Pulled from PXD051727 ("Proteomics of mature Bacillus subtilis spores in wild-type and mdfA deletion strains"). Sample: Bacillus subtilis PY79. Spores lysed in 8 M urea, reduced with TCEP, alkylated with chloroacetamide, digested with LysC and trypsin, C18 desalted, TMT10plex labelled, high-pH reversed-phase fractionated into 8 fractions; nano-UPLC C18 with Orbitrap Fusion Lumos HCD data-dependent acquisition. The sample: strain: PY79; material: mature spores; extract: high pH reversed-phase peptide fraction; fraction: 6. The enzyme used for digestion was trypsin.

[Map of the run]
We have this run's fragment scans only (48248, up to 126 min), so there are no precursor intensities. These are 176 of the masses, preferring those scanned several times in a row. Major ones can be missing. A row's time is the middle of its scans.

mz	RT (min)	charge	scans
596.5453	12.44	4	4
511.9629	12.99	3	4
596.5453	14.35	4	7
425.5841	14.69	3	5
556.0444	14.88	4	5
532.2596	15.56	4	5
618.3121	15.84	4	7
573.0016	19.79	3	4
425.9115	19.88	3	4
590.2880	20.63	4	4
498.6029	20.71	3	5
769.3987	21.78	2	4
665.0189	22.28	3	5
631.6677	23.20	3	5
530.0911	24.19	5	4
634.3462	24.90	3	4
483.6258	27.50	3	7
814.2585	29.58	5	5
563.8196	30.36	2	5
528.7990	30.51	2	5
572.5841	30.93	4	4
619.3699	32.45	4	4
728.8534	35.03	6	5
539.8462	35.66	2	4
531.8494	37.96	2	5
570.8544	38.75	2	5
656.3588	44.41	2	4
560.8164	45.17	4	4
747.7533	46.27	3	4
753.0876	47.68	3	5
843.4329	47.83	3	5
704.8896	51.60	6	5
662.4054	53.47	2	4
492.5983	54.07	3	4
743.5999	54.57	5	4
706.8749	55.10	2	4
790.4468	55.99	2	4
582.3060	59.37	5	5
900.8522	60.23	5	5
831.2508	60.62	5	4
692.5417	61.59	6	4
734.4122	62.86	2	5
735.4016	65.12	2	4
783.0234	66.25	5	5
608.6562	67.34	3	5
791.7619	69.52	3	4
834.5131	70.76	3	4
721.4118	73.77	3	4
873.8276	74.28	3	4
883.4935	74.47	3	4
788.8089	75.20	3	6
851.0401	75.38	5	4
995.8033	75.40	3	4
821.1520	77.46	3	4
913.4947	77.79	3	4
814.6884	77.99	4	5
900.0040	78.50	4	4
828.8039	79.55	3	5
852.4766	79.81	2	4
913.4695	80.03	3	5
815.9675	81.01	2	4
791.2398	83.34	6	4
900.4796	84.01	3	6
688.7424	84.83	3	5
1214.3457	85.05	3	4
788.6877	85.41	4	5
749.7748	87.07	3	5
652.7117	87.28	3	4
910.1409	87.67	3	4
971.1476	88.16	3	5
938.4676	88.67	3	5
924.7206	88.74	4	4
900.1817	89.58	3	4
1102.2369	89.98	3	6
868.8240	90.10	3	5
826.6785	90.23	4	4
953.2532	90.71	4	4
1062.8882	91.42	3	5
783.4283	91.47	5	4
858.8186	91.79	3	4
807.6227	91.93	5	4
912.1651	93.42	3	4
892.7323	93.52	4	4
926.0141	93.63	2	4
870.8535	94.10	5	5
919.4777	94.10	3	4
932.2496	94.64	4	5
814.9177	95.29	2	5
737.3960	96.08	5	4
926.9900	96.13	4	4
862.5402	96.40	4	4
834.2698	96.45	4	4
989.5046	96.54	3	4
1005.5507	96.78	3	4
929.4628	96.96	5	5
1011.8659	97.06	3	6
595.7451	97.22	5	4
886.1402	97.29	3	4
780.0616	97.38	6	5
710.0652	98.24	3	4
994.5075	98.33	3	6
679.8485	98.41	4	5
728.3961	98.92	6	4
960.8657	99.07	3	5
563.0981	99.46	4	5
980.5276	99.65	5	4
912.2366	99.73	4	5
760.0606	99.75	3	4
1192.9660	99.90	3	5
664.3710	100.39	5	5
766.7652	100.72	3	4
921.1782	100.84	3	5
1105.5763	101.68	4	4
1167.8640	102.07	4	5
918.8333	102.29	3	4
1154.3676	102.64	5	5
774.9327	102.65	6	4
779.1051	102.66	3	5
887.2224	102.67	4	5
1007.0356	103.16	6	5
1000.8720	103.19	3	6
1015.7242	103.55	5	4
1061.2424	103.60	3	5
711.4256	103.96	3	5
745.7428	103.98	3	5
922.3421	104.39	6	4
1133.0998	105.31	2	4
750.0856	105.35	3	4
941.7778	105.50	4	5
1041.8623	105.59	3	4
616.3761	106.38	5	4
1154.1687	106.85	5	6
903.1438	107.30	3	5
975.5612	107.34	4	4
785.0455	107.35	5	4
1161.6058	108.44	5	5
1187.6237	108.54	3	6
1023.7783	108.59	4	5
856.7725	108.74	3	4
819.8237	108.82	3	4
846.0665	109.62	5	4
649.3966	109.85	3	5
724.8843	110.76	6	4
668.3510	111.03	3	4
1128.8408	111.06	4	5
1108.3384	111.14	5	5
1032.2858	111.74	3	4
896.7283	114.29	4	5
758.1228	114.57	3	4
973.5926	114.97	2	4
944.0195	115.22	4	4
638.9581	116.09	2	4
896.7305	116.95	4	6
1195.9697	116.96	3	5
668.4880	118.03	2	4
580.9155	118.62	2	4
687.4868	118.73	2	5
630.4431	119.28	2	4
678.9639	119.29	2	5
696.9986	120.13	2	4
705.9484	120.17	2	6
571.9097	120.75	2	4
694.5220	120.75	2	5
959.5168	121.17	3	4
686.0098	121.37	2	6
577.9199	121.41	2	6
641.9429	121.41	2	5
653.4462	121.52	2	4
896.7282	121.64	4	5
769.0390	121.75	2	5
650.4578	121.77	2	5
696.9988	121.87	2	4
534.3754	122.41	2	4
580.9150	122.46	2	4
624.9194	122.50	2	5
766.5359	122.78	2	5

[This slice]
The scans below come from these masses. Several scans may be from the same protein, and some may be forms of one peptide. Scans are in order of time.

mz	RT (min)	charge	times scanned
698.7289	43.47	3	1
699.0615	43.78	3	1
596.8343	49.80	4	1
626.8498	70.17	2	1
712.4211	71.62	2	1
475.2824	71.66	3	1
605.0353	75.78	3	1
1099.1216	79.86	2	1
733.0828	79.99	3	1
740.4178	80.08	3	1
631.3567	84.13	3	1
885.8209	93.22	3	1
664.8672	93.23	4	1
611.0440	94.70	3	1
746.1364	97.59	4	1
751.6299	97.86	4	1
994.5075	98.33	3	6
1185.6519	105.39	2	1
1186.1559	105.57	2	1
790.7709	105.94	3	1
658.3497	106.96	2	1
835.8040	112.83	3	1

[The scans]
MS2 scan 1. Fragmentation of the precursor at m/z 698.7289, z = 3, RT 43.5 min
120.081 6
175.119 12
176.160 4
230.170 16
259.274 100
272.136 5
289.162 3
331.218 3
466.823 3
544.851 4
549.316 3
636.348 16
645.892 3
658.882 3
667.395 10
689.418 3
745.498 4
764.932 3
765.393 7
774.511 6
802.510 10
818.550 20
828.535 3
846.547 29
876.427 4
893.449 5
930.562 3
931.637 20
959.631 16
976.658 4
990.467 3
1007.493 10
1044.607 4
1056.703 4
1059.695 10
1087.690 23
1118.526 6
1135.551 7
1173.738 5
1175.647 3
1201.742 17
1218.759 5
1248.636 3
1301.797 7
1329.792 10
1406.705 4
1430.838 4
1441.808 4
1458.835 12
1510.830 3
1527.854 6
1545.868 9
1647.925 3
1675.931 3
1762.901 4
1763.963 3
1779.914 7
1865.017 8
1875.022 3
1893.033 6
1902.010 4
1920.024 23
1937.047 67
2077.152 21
Fragment assignments:
175.119  y1
289.162  y2
549.316  y4
636.348  y5
765.393  y6
893.449  y7
1007.493  y8
1135.551  y9
1248.636  y10
1406.705  y12
1763.963  y13
331.218  b1
745.498  b3
846.547  b4
959.631  b5
1087.690  b6
1201.742  b7
1329.792  b8
1458.835  b9
1545.868  b10
272.136  y2-NH3
876.427  y7-NH3
990.467  y8-NH3
1118.526  y9-NH3
828.535  b4-H2O
1441.808  b9-NH3
1527.854  b10-H2O
818.550  a4
931.637  a5
1059.695  a6
1173.738  a7
1301.797  a8
1430.838  a9
120.081  imm F
230.170  tag ion
Call: [TMT6plex]-TK[TMT6plex]GTIQNQESFLNR 99%

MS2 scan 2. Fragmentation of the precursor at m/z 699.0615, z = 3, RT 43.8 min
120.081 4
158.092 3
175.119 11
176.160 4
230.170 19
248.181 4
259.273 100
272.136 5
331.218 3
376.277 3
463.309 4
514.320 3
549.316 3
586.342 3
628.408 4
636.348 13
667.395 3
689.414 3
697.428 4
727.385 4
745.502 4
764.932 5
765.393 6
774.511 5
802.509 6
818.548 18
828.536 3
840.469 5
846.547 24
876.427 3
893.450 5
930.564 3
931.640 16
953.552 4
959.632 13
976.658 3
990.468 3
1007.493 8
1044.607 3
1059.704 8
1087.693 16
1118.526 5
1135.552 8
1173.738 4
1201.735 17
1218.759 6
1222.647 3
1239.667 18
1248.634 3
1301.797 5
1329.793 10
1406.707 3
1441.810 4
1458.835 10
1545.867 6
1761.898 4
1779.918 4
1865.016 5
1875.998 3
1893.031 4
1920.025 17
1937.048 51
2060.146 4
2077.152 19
Fragment assignments:
175.119  y1
549.316  y4
636.348  y5
765.393  y6
893.450  y7
1007.493  y8
1135.552  y9
1248.634  y10
1406.707  y12
331.218  b1
745.502  b3
846.547  b4
959.632  b5
1087.693  b6
1201.735  b7
1329.793  b8
1458.835  b9
1545.867  b10
158.092  y1-NH3
272.136  y2-NH3
876.427  y7-NH3
990.468  y8-NH3
1118.526  y9-NH3
828.536  b4-H2O
1441.810  b9-NH3
764.932  b10-NH3^2
818.548  a4
931.640  a5
1173.738  a7
1301.797  a8
120.081  imm F
230.170  tag ion
Call: [TMT6plex]-TK[TMT6plex]GTIQNQESFLNR isolated at M+1 99%

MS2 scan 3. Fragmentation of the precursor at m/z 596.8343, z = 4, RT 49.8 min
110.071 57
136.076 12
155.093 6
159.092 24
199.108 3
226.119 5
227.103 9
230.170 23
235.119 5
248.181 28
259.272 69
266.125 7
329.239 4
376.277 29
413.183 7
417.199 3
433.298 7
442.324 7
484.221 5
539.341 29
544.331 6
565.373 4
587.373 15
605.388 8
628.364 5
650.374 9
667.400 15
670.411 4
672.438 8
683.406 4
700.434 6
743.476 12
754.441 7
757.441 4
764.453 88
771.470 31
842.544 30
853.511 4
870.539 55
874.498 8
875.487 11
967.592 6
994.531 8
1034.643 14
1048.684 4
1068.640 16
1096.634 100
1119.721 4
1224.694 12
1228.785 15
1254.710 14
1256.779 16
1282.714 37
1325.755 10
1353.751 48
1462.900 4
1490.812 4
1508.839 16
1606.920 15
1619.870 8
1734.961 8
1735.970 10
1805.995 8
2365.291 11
Fragment assignments:
376.277  y1
539.341  y2
667.400  y3
764.453  y4
700.434  b5
771.470  b6
870.539  b7
967.592  b8
1096.634  b9
1282.714  b10
1353.751  b11
1490.812  b12
650.374  y3-NH3
875.487  y5-NH3
683.406  b5-NH3
754.441  b6-NH3
853.511  b7-NH3
672.438  a5
743.476  a6
842.544  a7
1068.640  a9
1325.755  a11
199.108  int. PE-CO
226.119  int. QP
227.103  int. PE
266.125  int. HQ
413.183  int. PEW
484.221  int. PEWA
110.071  imm H
136.076  imm Y
159.092  imm W
230.170  tag ion
Call: [TMT6plex]-RTGGVAVPEWAHQPQYK[TMT6plex] isolated at M+2 99%

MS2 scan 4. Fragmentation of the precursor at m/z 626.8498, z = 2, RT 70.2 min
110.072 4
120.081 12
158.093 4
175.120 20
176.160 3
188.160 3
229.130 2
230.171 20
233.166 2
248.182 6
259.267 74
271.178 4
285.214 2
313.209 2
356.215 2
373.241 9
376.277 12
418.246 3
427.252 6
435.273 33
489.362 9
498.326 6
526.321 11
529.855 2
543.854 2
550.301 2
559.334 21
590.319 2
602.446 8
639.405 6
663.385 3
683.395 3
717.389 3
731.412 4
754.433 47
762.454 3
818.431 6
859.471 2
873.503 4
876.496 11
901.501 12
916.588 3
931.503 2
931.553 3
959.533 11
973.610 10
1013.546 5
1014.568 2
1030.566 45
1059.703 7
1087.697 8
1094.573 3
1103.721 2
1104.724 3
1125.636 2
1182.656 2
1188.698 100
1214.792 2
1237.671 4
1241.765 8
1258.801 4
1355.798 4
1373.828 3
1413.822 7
Fragment assignments:
175.120  y1
435.273  y3
550.301  y4
663.385  y5
762.454  y6
876.496  y7
590.319  b3
818.431  b5
158.093  y1-NH3
271.178  y2-NH3
418.246  y3-NH3
859.471  y7-NH3
427.252  b2-CH4SO
526.321  b3-CH4SO
639.405  b4-CH4SO
754.433  b5-CH4SO
901.501  b6-CH4SO
120.081  imm F
230.171  tag ion
Call: [TMT6plex]-M[Oxidation]NVIDFLR 99%

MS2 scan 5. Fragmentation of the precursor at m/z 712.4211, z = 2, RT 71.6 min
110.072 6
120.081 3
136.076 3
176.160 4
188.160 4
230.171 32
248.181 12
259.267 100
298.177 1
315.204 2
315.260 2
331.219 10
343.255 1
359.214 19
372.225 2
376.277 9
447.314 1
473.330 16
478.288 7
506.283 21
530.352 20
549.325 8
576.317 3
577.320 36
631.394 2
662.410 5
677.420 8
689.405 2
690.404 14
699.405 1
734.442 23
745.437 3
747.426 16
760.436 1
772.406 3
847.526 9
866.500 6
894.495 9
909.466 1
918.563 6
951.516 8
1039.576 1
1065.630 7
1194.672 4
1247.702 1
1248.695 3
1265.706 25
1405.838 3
Fragment assignments:
376.277  y1
473.330  y2
530.352  y3
677.420  y4
734.442  y5
847.526  y6
918.563  y7
1065.630  y8
359.214  b1
506.283  b2
577.320  b3
690.404  b4
747.426  b5
894.495  b6
951.516  b7
331.219  a1
478.288  a2
549.325  a3
662.410  a4
866.500  a6
120.081  imm F
230.171  tag ion
Call: [TMT6plex]-EFAIGFGPK[TMT6plex] 99%

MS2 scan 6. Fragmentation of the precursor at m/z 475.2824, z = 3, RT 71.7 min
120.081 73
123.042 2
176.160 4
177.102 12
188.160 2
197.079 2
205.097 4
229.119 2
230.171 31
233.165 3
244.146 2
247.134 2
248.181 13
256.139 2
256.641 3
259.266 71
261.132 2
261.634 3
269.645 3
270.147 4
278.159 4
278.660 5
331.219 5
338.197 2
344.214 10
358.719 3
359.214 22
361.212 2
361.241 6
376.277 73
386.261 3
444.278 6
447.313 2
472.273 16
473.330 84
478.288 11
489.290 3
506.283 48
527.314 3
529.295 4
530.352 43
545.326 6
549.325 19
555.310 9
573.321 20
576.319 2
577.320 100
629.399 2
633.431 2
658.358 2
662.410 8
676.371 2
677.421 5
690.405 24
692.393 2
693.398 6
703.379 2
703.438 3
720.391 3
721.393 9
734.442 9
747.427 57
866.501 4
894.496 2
The same neutral mass as scan 5, at another charge and at about the same time. Shared peaks include scan 5's b4, b5, b6, y1, y2, y3, y4 and y5.
Fragment assignments:
376.277  y1
473.330  y2
530.352  y3
677.421  y4
734.442  y5
359.214  b1
506.283  b2
577.320  b3
690.405  b4
747.427  b5
894.496  b6
331.219  a1
478.288  a2
549.325  a3
662.410  a4
866.501  a6
177.102  int. GF-CO
205.097  int. GF
120.081  imm F
230.171  tag ion
Call: [TMT6plex]-EFAIGFGPK[TMT6plex] 99%

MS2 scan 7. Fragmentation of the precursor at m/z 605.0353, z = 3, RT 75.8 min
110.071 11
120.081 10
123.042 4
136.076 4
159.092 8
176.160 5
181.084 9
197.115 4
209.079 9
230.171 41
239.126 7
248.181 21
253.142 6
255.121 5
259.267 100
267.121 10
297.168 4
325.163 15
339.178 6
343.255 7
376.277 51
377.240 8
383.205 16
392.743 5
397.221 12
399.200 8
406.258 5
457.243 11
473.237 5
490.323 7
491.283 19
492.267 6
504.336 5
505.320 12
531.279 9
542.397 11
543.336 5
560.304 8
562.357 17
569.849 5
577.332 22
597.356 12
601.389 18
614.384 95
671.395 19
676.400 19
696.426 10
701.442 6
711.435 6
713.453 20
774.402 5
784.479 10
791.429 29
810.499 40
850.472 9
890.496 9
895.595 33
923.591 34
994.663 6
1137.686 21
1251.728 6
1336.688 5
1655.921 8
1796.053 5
Fragment assignments:
376.277  y1
562.357  y2
676.400  y3
791.429  y4
890.496  y5
614.384  b3
713.453  b4
810.499  b5
923.591  b6
1137.686  b8
1251.728  b9
774.402  y4-NH3
597.356  b3-NH3
696.426  b4-NH3
895.595  a6
159.092  imm W
230.171  tag ion
Call: [TMT6plex]-RLDVPLVDNWK[TMT6plex] 90%

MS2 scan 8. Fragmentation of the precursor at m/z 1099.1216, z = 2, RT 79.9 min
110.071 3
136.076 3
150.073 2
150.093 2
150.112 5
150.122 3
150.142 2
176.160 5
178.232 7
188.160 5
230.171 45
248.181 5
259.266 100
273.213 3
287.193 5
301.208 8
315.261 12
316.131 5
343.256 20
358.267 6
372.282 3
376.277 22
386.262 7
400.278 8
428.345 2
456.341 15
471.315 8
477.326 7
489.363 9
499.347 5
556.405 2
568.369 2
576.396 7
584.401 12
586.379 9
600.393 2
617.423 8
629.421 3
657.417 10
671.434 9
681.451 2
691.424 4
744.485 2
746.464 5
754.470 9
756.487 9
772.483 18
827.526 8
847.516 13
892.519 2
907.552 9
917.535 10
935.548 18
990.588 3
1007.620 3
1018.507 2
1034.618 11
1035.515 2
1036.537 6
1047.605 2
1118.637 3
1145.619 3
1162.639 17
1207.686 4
Fragment assignments:
376.277  y1
477.326  y2
576.396  y3
691.424  y4
1207.686  y10
287.193  b1
386.262  b2
499.347  b3
586.379  b4
657.417  b5
756.487  b6
827.526  b7
990.588  b8
1047.605  b9
1118.637  b10
772.483  y5-H2O
568.369  b4-H2O
358.267  a2
629.421  a5
136.076  imm Y
230.171  tag ion
Call: [TMT6plex]-GVLSAVAYGATSTVDVTK[TMT6plex] 90%

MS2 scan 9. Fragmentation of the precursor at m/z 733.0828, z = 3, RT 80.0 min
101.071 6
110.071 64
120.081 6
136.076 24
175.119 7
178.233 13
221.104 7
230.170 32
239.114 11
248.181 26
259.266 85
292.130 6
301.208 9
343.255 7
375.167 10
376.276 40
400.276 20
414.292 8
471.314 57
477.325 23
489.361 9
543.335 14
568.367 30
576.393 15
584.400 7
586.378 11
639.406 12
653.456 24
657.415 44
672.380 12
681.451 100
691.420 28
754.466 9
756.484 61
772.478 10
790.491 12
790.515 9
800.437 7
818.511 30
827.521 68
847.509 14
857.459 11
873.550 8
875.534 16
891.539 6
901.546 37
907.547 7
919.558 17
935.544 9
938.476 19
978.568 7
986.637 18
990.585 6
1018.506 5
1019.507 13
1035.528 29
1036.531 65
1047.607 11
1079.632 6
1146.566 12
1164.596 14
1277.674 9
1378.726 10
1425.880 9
Same neutral mass as scan 8, in a different charge state and at about the same time. Recurring here: that scan's b6, b7, b8, b9, y1, y2, y3 and y4.
Fragment assignments:
376.276  y1
477.325  y2
576.393  y3
691.420  y4
790.491  y5
891.539  y6
978.568  y7
586.378  b4
657.415  b5
756.484  b6
827.521  b7
990.585  b8
1047.607  b9
772.478  y5-H2O
568.367  b4-H2O
639.406  b5-H2O
292.130  int. AYG
136.076  imm Y
230.170  tag ion
Call: [TMT6plex]-GVLSAVAYGATSTVDVTK[TMT6plex] 90%

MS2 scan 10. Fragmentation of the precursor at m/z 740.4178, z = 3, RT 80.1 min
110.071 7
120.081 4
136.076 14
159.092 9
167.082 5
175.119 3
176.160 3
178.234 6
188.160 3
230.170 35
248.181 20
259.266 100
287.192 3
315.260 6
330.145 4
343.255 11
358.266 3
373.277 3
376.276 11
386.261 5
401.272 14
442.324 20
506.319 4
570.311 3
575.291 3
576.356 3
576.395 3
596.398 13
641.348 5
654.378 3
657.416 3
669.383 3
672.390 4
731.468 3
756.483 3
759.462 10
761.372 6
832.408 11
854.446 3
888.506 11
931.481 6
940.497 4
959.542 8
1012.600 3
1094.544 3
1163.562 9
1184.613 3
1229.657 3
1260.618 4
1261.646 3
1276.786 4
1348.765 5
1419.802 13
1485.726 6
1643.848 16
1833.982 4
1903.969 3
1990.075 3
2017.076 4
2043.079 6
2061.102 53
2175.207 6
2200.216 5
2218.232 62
Fragment assignments:
376.276  y1
576.395  y3
1229.657  y10
1833.982  y16
287.192  b1
386.261  b2
657.416  b5
756.483  b6
1643.848  b15
358.266  a2
136.076  imm Y
230.170  tag ion
Call: [TMT6plex]-GVLSAVAYGATSTVDVTK[TMT6plex] and a sodium ion in place of a proton (+21.982 Da), position not fixed by the fragments 25%

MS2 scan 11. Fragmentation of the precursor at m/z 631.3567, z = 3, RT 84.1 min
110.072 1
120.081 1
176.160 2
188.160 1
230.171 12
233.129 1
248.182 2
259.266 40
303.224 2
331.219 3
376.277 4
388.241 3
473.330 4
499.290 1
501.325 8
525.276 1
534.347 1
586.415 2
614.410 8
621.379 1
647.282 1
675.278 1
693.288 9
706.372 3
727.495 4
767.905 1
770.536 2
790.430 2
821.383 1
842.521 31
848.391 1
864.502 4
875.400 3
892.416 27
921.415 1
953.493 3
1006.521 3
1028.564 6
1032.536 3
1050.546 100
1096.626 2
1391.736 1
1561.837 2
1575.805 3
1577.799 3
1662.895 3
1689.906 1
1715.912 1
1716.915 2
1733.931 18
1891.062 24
Fragment assignments:
376.277  y1
1050.546  y8
1391.736  y11
1561.837  y13
331.219  b1
501.325  b3
614.410  b4
842.521  b6
1032.536  y8-H2O
1096.626  b9-CH4SO
303.224  a1
473.330  a3
586.415  a4
230.171  tag ion
Call: [TMT6plex]-TAVLDLNGM[Oxidation]VAEGK[TMT6plex] 90%

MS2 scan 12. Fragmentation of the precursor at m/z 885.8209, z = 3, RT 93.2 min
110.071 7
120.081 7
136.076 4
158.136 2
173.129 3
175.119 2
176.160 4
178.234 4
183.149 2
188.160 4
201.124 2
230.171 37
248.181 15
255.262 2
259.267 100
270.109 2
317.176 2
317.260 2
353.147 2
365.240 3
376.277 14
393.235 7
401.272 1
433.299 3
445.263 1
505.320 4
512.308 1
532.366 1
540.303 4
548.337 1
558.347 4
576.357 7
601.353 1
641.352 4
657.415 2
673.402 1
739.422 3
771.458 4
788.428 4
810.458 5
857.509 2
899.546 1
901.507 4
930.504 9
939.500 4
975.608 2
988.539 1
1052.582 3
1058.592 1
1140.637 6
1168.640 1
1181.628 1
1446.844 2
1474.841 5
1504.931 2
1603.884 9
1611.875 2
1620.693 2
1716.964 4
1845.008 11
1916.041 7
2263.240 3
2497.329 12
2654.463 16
Fragment assignments:
376.277  y1
505.320  y2
576.357  y3
739.422  y4
810.458  y5
939.500  y6
1052.582  y7
1181.628  y8
1058.592  y14^2
2263.240  y15
393.235  b1
540.303  b2
641.352  b3
788.428  b4
901.507  b5
988.539  b6
673.402  b7^2
1474.841  b8
1603.884  b9
1716.964  b10
558.347  y3-H2O
365.240  a1
512.308  a2
1446.844  a8
120.081  imm F
136.076  imm Y
230.171  tag ion
Call: [TMT6plex]-YFTFLSK[TMT6plex]EEIEAYAEK[TMT6plex] 99%

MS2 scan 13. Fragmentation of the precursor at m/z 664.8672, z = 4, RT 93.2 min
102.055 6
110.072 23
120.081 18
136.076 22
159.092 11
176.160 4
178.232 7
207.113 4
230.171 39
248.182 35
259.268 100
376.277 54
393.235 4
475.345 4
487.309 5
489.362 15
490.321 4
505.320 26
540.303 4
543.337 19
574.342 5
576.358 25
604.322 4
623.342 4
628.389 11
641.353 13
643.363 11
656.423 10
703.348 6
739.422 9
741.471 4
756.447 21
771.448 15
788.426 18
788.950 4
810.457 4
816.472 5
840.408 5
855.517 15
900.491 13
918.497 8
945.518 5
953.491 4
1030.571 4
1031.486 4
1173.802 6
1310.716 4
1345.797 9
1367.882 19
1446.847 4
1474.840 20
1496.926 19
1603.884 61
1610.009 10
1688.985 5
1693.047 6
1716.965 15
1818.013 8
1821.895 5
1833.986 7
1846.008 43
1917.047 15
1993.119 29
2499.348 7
Fragment assignments:
376.277  y1
505.320  y2
576.358  y3
739.422  y4
810.457  y5
393.235  b1
540.303  b2
641.353  b3
788.426  b4
1345.797  b7
1474.840  b8
1603.884  b9
1716.965  b10
1846.008  b11
1917.047  b12
487.309  y2-H2O
1446.847  a8
1818.013  a11
574.342  int. SK[TMT6plex]E
102.055  imm E
120.081  imm F
136.076  imm Y
230.171  tag ion
Call: [TMT6plex]-YFTFLSK[TMT6plex]EEIEAYAEK[TMT6plex] isolated at M+1 99%

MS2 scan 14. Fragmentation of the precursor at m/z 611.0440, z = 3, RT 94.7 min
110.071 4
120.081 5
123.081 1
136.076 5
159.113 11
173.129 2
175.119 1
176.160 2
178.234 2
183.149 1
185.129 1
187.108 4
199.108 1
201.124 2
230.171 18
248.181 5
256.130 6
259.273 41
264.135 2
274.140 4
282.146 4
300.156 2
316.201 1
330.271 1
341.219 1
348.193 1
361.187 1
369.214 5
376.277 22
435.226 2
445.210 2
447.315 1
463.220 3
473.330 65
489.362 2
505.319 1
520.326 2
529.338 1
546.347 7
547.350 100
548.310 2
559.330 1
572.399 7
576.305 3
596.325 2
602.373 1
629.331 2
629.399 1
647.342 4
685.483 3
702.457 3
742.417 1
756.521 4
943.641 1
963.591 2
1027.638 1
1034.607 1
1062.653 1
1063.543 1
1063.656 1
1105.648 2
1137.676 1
Fragment assignments:
376.277  y1
473.330  y2
572.399  y3
685.483  y4
756.521  y5
187.108  b2
274.140  b3
256.130  b3-H2O
369.214  b4-H2O
159.113  a2
282.146  int. PTT-H2O
300.156  int. PTT
348.193  int. YIA
463.220  int. PTTY
576.305  int. PTTYI
647.342  int. PTTYIA
136.076  imm Y
230.171  tag ion
Call: SVSLLPTTYIAIVPK[TMT6plex] 99%

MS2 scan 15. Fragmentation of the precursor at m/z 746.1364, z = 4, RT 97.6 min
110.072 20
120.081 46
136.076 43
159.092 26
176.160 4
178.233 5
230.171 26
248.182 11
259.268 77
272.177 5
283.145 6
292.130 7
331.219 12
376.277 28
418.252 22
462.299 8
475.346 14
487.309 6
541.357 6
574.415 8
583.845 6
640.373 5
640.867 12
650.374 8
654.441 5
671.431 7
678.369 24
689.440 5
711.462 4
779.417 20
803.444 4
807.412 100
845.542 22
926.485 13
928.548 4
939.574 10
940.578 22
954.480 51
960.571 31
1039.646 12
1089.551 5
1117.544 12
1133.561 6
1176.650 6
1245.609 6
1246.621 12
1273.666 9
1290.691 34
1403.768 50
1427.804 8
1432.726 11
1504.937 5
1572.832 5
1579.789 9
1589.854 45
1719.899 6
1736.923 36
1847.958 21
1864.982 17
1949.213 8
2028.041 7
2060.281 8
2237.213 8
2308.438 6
Fragment assignments:
376.277  y1
475.346  y2
574.415  y3
689.440  y4
845.542  y5
960.571  y6
1176.650  y8
1290.691  y9
1403.768  y10
1589.854  y11
1736.923  y12
1864.982  y13
2028.041  y14
331.219  b1
418.252  b2
678.369  b4
807.412  b5
954.480  b6
1117.544  b7
1245.609  b8
671.431  y4-H2O
1273.666  y9-NH3
1572.832  y11-NH3
1719.899  y12-NH3
1847.958  y13-NH3
487.309  a3
650.374  a4
779.417  a5
926.485  a6
1089.551  a7
292.130  int. YQ
120.081  imm F
136.076  imm Y
159.092  imm W
230.171  tag ion
Call: [TMT6plex]-TSPYEFYQFWINTDDRDVVK[TMT6plex] 90%

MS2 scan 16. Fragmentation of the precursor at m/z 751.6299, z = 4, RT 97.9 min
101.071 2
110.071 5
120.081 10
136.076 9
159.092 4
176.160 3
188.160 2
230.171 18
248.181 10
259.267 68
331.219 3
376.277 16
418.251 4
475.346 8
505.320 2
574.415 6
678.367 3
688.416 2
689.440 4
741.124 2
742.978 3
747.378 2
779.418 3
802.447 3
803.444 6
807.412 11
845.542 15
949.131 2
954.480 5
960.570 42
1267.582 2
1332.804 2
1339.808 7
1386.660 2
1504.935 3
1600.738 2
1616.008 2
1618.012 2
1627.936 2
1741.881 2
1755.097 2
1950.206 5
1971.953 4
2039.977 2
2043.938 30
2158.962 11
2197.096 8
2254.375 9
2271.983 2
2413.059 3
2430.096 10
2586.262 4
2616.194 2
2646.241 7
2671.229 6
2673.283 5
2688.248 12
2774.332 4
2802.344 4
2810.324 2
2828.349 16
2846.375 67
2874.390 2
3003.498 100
Fragment assignments: nothing assigned
Call: unidentified

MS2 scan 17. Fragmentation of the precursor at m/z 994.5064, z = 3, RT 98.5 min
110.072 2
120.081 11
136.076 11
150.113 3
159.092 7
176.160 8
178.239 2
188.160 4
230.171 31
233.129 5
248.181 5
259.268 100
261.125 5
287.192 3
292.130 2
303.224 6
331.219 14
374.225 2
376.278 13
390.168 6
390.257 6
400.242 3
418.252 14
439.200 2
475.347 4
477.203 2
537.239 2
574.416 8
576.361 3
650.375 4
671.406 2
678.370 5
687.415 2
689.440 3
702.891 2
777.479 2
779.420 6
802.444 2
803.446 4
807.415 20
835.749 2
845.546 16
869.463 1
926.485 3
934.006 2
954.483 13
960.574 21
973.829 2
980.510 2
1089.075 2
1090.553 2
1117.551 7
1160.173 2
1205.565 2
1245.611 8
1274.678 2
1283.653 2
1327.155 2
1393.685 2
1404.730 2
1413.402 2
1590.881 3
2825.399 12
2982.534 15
Same neutral mass as scan 15, in a different charge state. Recurring here: scan 15's b7, b8, y1, y2, y3, y4, y5 and y6.
Fragment assignments:
376.278  y1
475.347  y2
574.416  y3
689.440  y4
845.546  y5
960.574  y6
331.219  b1
418.252  b2
678.370  b4
807.415  b5
954.483  b6
1117.551  b7
1245.611  b8
400.242  b2-H2O
303.224  a1
390.257  a2
650.375  a4
779.420  a5
926.485  a6
233.129  int. PY-CO
261.125  int. PY
292.130  int. YQ
390.168  int. PYE
439.200  int. FYQ
477.203  int. SPYE
537.239  int. PYEF
120.081  imm F
136.076  imm Y
159.092  imm W
230.171  tag ion
Call: [TMT6plex]-TSPYEFYQFWINTDDRDVVK[TMT6plex] 99%

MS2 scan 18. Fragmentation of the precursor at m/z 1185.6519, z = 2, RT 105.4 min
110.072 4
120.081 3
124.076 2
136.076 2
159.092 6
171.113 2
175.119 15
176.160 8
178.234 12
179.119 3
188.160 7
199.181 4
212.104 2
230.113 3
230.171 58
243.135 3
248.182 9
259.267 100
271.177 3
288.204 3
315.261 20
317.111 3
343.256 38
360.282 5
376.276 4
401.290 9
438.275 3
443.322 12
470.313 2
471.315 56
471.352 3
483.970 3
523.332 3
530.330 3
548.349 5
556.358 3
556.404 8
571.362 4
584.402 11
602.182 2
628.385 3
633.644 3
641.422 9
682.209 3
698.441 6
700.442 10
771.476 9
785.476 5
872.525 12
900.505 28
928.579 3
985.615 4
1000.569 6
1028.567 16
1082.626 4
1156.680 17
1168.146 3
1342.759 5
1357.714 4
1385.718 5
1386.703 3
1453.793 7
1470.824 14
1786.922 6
Fragment assignments:
175.119  y1
288.204  y2
401.290  y3
530.330  y4
700.442  y6
771.476  y7
872.525  y8
985.615  y9
1156.680  y11
1342.759  y12
1470.824  y13
1786.922  y17
343.256  b1
471.315  b2
584.402  b3
641.422  b4
698.441  b5
785.476  b6
900.505  b7
1028.567  b8
1385.718  b11
271.177  y2-NH3
1082.626  y10-NH3
1453.793  y13-NH3
315.261  a1
443.322  a2
556.404  a3
1000.569  a8
1357.714  a11
171.113  int. IG
212.104  int. TAG-H2O
230.113  int. TAG
243.135  int. LE
317.111  int. GGSD
159.092  imm W
230.171  tag ion
Call: [TMT6plex]-LQIGGSDQWGNITAGLELIR 99%

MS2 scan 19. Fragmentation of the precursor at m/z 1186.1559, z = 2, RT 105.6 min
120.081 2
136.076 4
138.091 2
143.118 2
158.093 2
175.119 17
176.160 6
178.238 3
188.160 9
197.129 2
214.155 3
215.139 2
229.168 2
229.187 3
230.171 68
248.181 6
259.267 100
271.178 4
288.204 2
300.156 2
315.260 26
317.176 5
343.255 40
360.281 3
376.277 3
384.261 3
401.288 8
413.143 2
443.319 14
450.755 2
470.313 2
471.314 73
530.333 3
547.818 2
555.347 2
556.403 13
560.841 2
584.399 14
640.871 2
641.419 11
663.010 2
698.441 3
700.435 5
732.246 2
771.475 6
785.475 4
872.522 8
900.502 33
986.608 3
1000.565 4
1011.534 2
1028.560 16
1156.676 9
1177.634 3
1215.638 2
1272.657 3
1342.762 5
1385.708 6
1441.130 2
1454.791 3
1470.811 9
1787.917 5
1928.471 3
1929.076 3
Fragment assignments:
175.119  y1
288.204  y2
401.288  y3
530.333  y4
700.435  y6
771.475  y7
872.522  y8
1156.676  y11
1342.762  y12
1470.811  y13
343.255  b1
471.314  b2
584.399  b3
641.419  b4
698.441  b5
785.475  b6
900.502  b7
1028.560  b8
1385.708  b11
158.093  y1-NH3
271.178  y2-NH3
384.261  y3-NH3
1011.534  b8-NH3
315.260  a1
443.319  a2
556.403  a3
1000.565  a8
197.129  int. IT-H2O
215.139  int. IT
300.156  int. GLE
230.171  tag ion
Call: [TMT6plex]-LQIGGSDQWGNITAGLELIR isolated at M+1 99%

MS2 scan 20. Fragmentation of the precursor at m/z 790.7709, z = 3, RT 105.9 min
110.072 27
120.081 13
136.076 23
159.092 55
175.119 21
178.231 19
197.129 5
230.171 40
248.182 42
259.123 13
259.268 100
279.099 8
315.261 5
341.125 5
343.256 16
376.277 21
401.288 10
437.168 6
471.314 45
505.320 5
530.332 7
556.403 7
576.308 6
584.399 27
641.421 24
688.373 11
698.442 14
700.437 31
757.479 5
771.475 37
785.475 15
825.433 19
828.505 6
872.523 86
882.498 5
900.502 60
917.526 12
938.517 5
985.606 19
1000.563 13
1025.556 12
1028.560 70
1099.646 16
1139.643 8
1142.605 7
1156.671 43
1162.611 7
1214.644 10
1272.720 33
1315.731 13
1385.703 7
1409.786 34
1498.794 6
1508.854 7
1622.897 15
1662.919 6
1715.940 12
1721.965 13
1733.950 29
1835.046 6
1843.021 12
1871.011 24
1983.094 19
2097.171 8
Same neutral mass as scan 18, in a different charge state. The peaks in common include scan 18's y1, y3, y4, y6, y7, y8, y9 and y11.
Fragment assignments:
175.119  y1
401.288  y3
530.332  y4
700.437  y6
771.475  y7
872.523  y8
985.606  y9
1099.646  y10
1156.671  y11
343.256  b1
471.314  b2
584.399  b3
641.421  b4
698.442  b5
785.475  b6
900.502  b7
1028.560  b8
1214.644  b9
1385.703  b11
1498.794  b12
1139.643  y11-NH3
882.498  b7-H2O
315.261  a1
556.403  a3
757.479  a6
1000.563  a8
159.092  imm W
230.171  tag ion
Call: [TMT6plex]-LQIGGSDQWGNITAGLELIR 99%

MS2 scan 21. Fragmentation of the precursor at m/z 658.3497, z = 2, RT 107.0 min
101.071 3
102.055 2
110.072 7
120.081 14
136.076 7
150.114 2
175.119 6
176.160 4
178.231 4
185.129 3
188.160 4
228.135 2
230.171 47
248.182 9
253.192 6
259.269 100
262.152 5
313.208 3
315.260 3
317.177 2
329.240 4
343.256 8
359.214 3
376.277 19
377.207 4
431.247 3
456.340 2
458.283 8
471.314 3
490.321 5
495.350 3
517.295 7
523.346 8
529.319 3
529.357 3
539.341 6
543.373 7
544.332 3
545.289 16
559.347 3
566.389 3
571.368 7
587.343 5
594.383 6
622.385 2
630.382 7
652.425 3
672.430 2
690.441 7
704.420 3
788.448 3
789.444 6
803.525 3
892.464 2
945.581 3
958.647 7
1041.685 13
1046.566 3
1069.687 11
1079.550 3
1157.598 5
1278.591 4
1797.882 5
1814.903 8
Fragment assignments: nothing assigned
Call: no confident match

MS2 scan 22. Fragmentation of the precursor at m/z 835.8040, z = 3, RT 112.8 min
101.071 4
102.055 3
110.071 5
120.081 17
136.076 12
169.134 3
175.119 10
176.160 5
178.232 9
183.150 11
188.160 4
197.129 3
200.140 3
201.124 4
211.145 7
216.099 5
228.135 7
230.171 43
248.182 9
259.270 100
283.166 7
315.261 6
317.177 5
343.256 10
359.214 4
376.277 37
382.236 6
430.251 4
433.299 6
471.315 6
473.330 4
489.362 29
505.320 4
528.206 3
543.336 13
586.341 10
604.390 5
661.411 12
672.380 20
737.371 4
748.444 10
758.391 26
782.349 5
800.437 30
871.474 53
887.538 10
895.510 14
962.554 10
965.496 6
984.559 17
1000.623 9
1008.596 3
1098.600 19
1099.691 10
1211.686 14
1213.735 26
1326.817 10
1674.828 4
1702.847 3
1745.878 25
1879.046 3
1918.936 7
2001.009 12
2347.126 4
Fragment assignments:
376.277  y1
489.362  y2
604.390  y3
661.411  y4
748.444  y5
895.510  y6
1008.596  y7
359.214  b1
430.251  b2
543.336  b3
672.380  b4
800.437  b5
871.474  b6
984.559  b7
1098.600  b8
1211.686  b9
101.071  imm Q
102.055  imm E
120.081  imm F
230.171  tag ion
Call: [TMT6plex]-EALEQAINISQALFSGN[Deamidated]IK[TMT6plex] 99%

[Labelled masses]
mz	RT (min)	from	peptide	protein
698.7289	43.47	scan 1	[TMT6plex]-TK[TMT6plex]GTIQNQESFLNR	lutC
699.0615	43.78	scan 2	[TMT6plex]-TK[TMT6plex]GTIQNQESFLNR isolated at M+1	lutC
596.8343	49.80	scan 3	[TMT6plex]-RTGGVAVPEWAHQPQYK[TMT6plex] isolated at M+2	lutC
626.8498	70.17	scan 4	[TMT6plex]-M[Oxidation]NVIDFLR	tyrS1
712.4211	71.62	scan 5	[TMT6plex]-EFAIGFGPK[TMT6plex]	rasP
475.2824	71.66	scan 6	[TMT6plex]-EFAIGFGPK[TMT6plex]	rasP
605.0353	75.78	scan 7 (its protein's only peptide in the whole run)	[TMT6plex]-RLDVPLVDNWK[TMT6plex]	yqeF (rests on one peptide)
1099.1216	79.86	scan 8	[TMT6plex]-GVLSAVAYGATSTVDVTK[TMT6plex]	rasP
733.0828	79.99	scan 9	[TMT6plex]-GVLSAVAYGATSTVDVTK[TMT6plex]	rasP
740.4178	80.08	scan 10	[TMT6plex]-GVLSAVAYGATSTVDVTK[TMT6plex], carrying a sodium ion in place of a proton (+21.982 Da) at an undetermined site (only a guess)	rasP, if the peptide is right
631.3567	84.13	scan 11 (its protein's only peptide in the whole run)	[TMT6plex]-TAVLDLNGM[Oxidation]VAEGK[TMT6plex]	mycB (rests on one peptide)
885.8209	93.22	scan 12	[TMT6plex]-YFTFLSK[TMT6plex]EEIEAYAEK[TMT6plex]	tyrS1
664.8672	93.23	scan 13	[TMT6plex]-YFTFLSK[TMT6plex]EEIEAYAEK[TMT6plex] isolated at M+1	tyrS1
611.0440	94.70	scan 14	SVSLLPTTYIAIVPK[TMT6plex]	lutC
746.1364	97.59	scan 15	[TMT6plex]-TSPYEFYQFWINTDDRDVVK[TMT6plex]	tyrS1
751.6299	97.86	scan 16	unlabelled	-
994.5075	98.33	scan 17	[TMT6plex]-TSPYEFYQFWINTDDRDVVK[TMT6plex]	tyrS1
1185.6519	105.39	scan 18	[TMT6plex]-LQIGGSDQWGNITAGLELIR	tyrS1
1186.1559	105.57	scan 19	[TMT6plex]-LQIGGSDQWGNITAGLELIR isolated at M+1	tyrS1
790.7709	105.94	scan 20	[TMT6plex]-LQIGGSDQWGNITAGLELIR	tyrS1
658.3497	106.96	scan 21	unlabelled	-
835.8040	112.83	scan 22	[TMT6plex]-EALEQAINISQALFSGN[Deamidated]IK[TMT6plex]	tyrS1

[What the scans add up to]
- Scans 1, 2, 3 and 14: 3 peptides of Lactate utilization protein C (lutC, O32259). These scans cover residues 2-15, 25-41 and 164-178 of its 240 residues.
- Scans 4, 12, 13, 15, 17, 18, 19, 20 and 22: 5 peptides of Tyrosine--tRNA ligase 1 (tyrS1, P22326). These scans cover residues 131-138, 189-208, 248-267, 271-286 and 312-330 of its 422 residues.
- Scans 5, 6, 8 and 9: 2 peptides of Regulator of sigma-W protease RasP (rasP, O31754). These scans cover residues 37-45 and 292-309 of its 422 residues. Scan 10 may belong here too.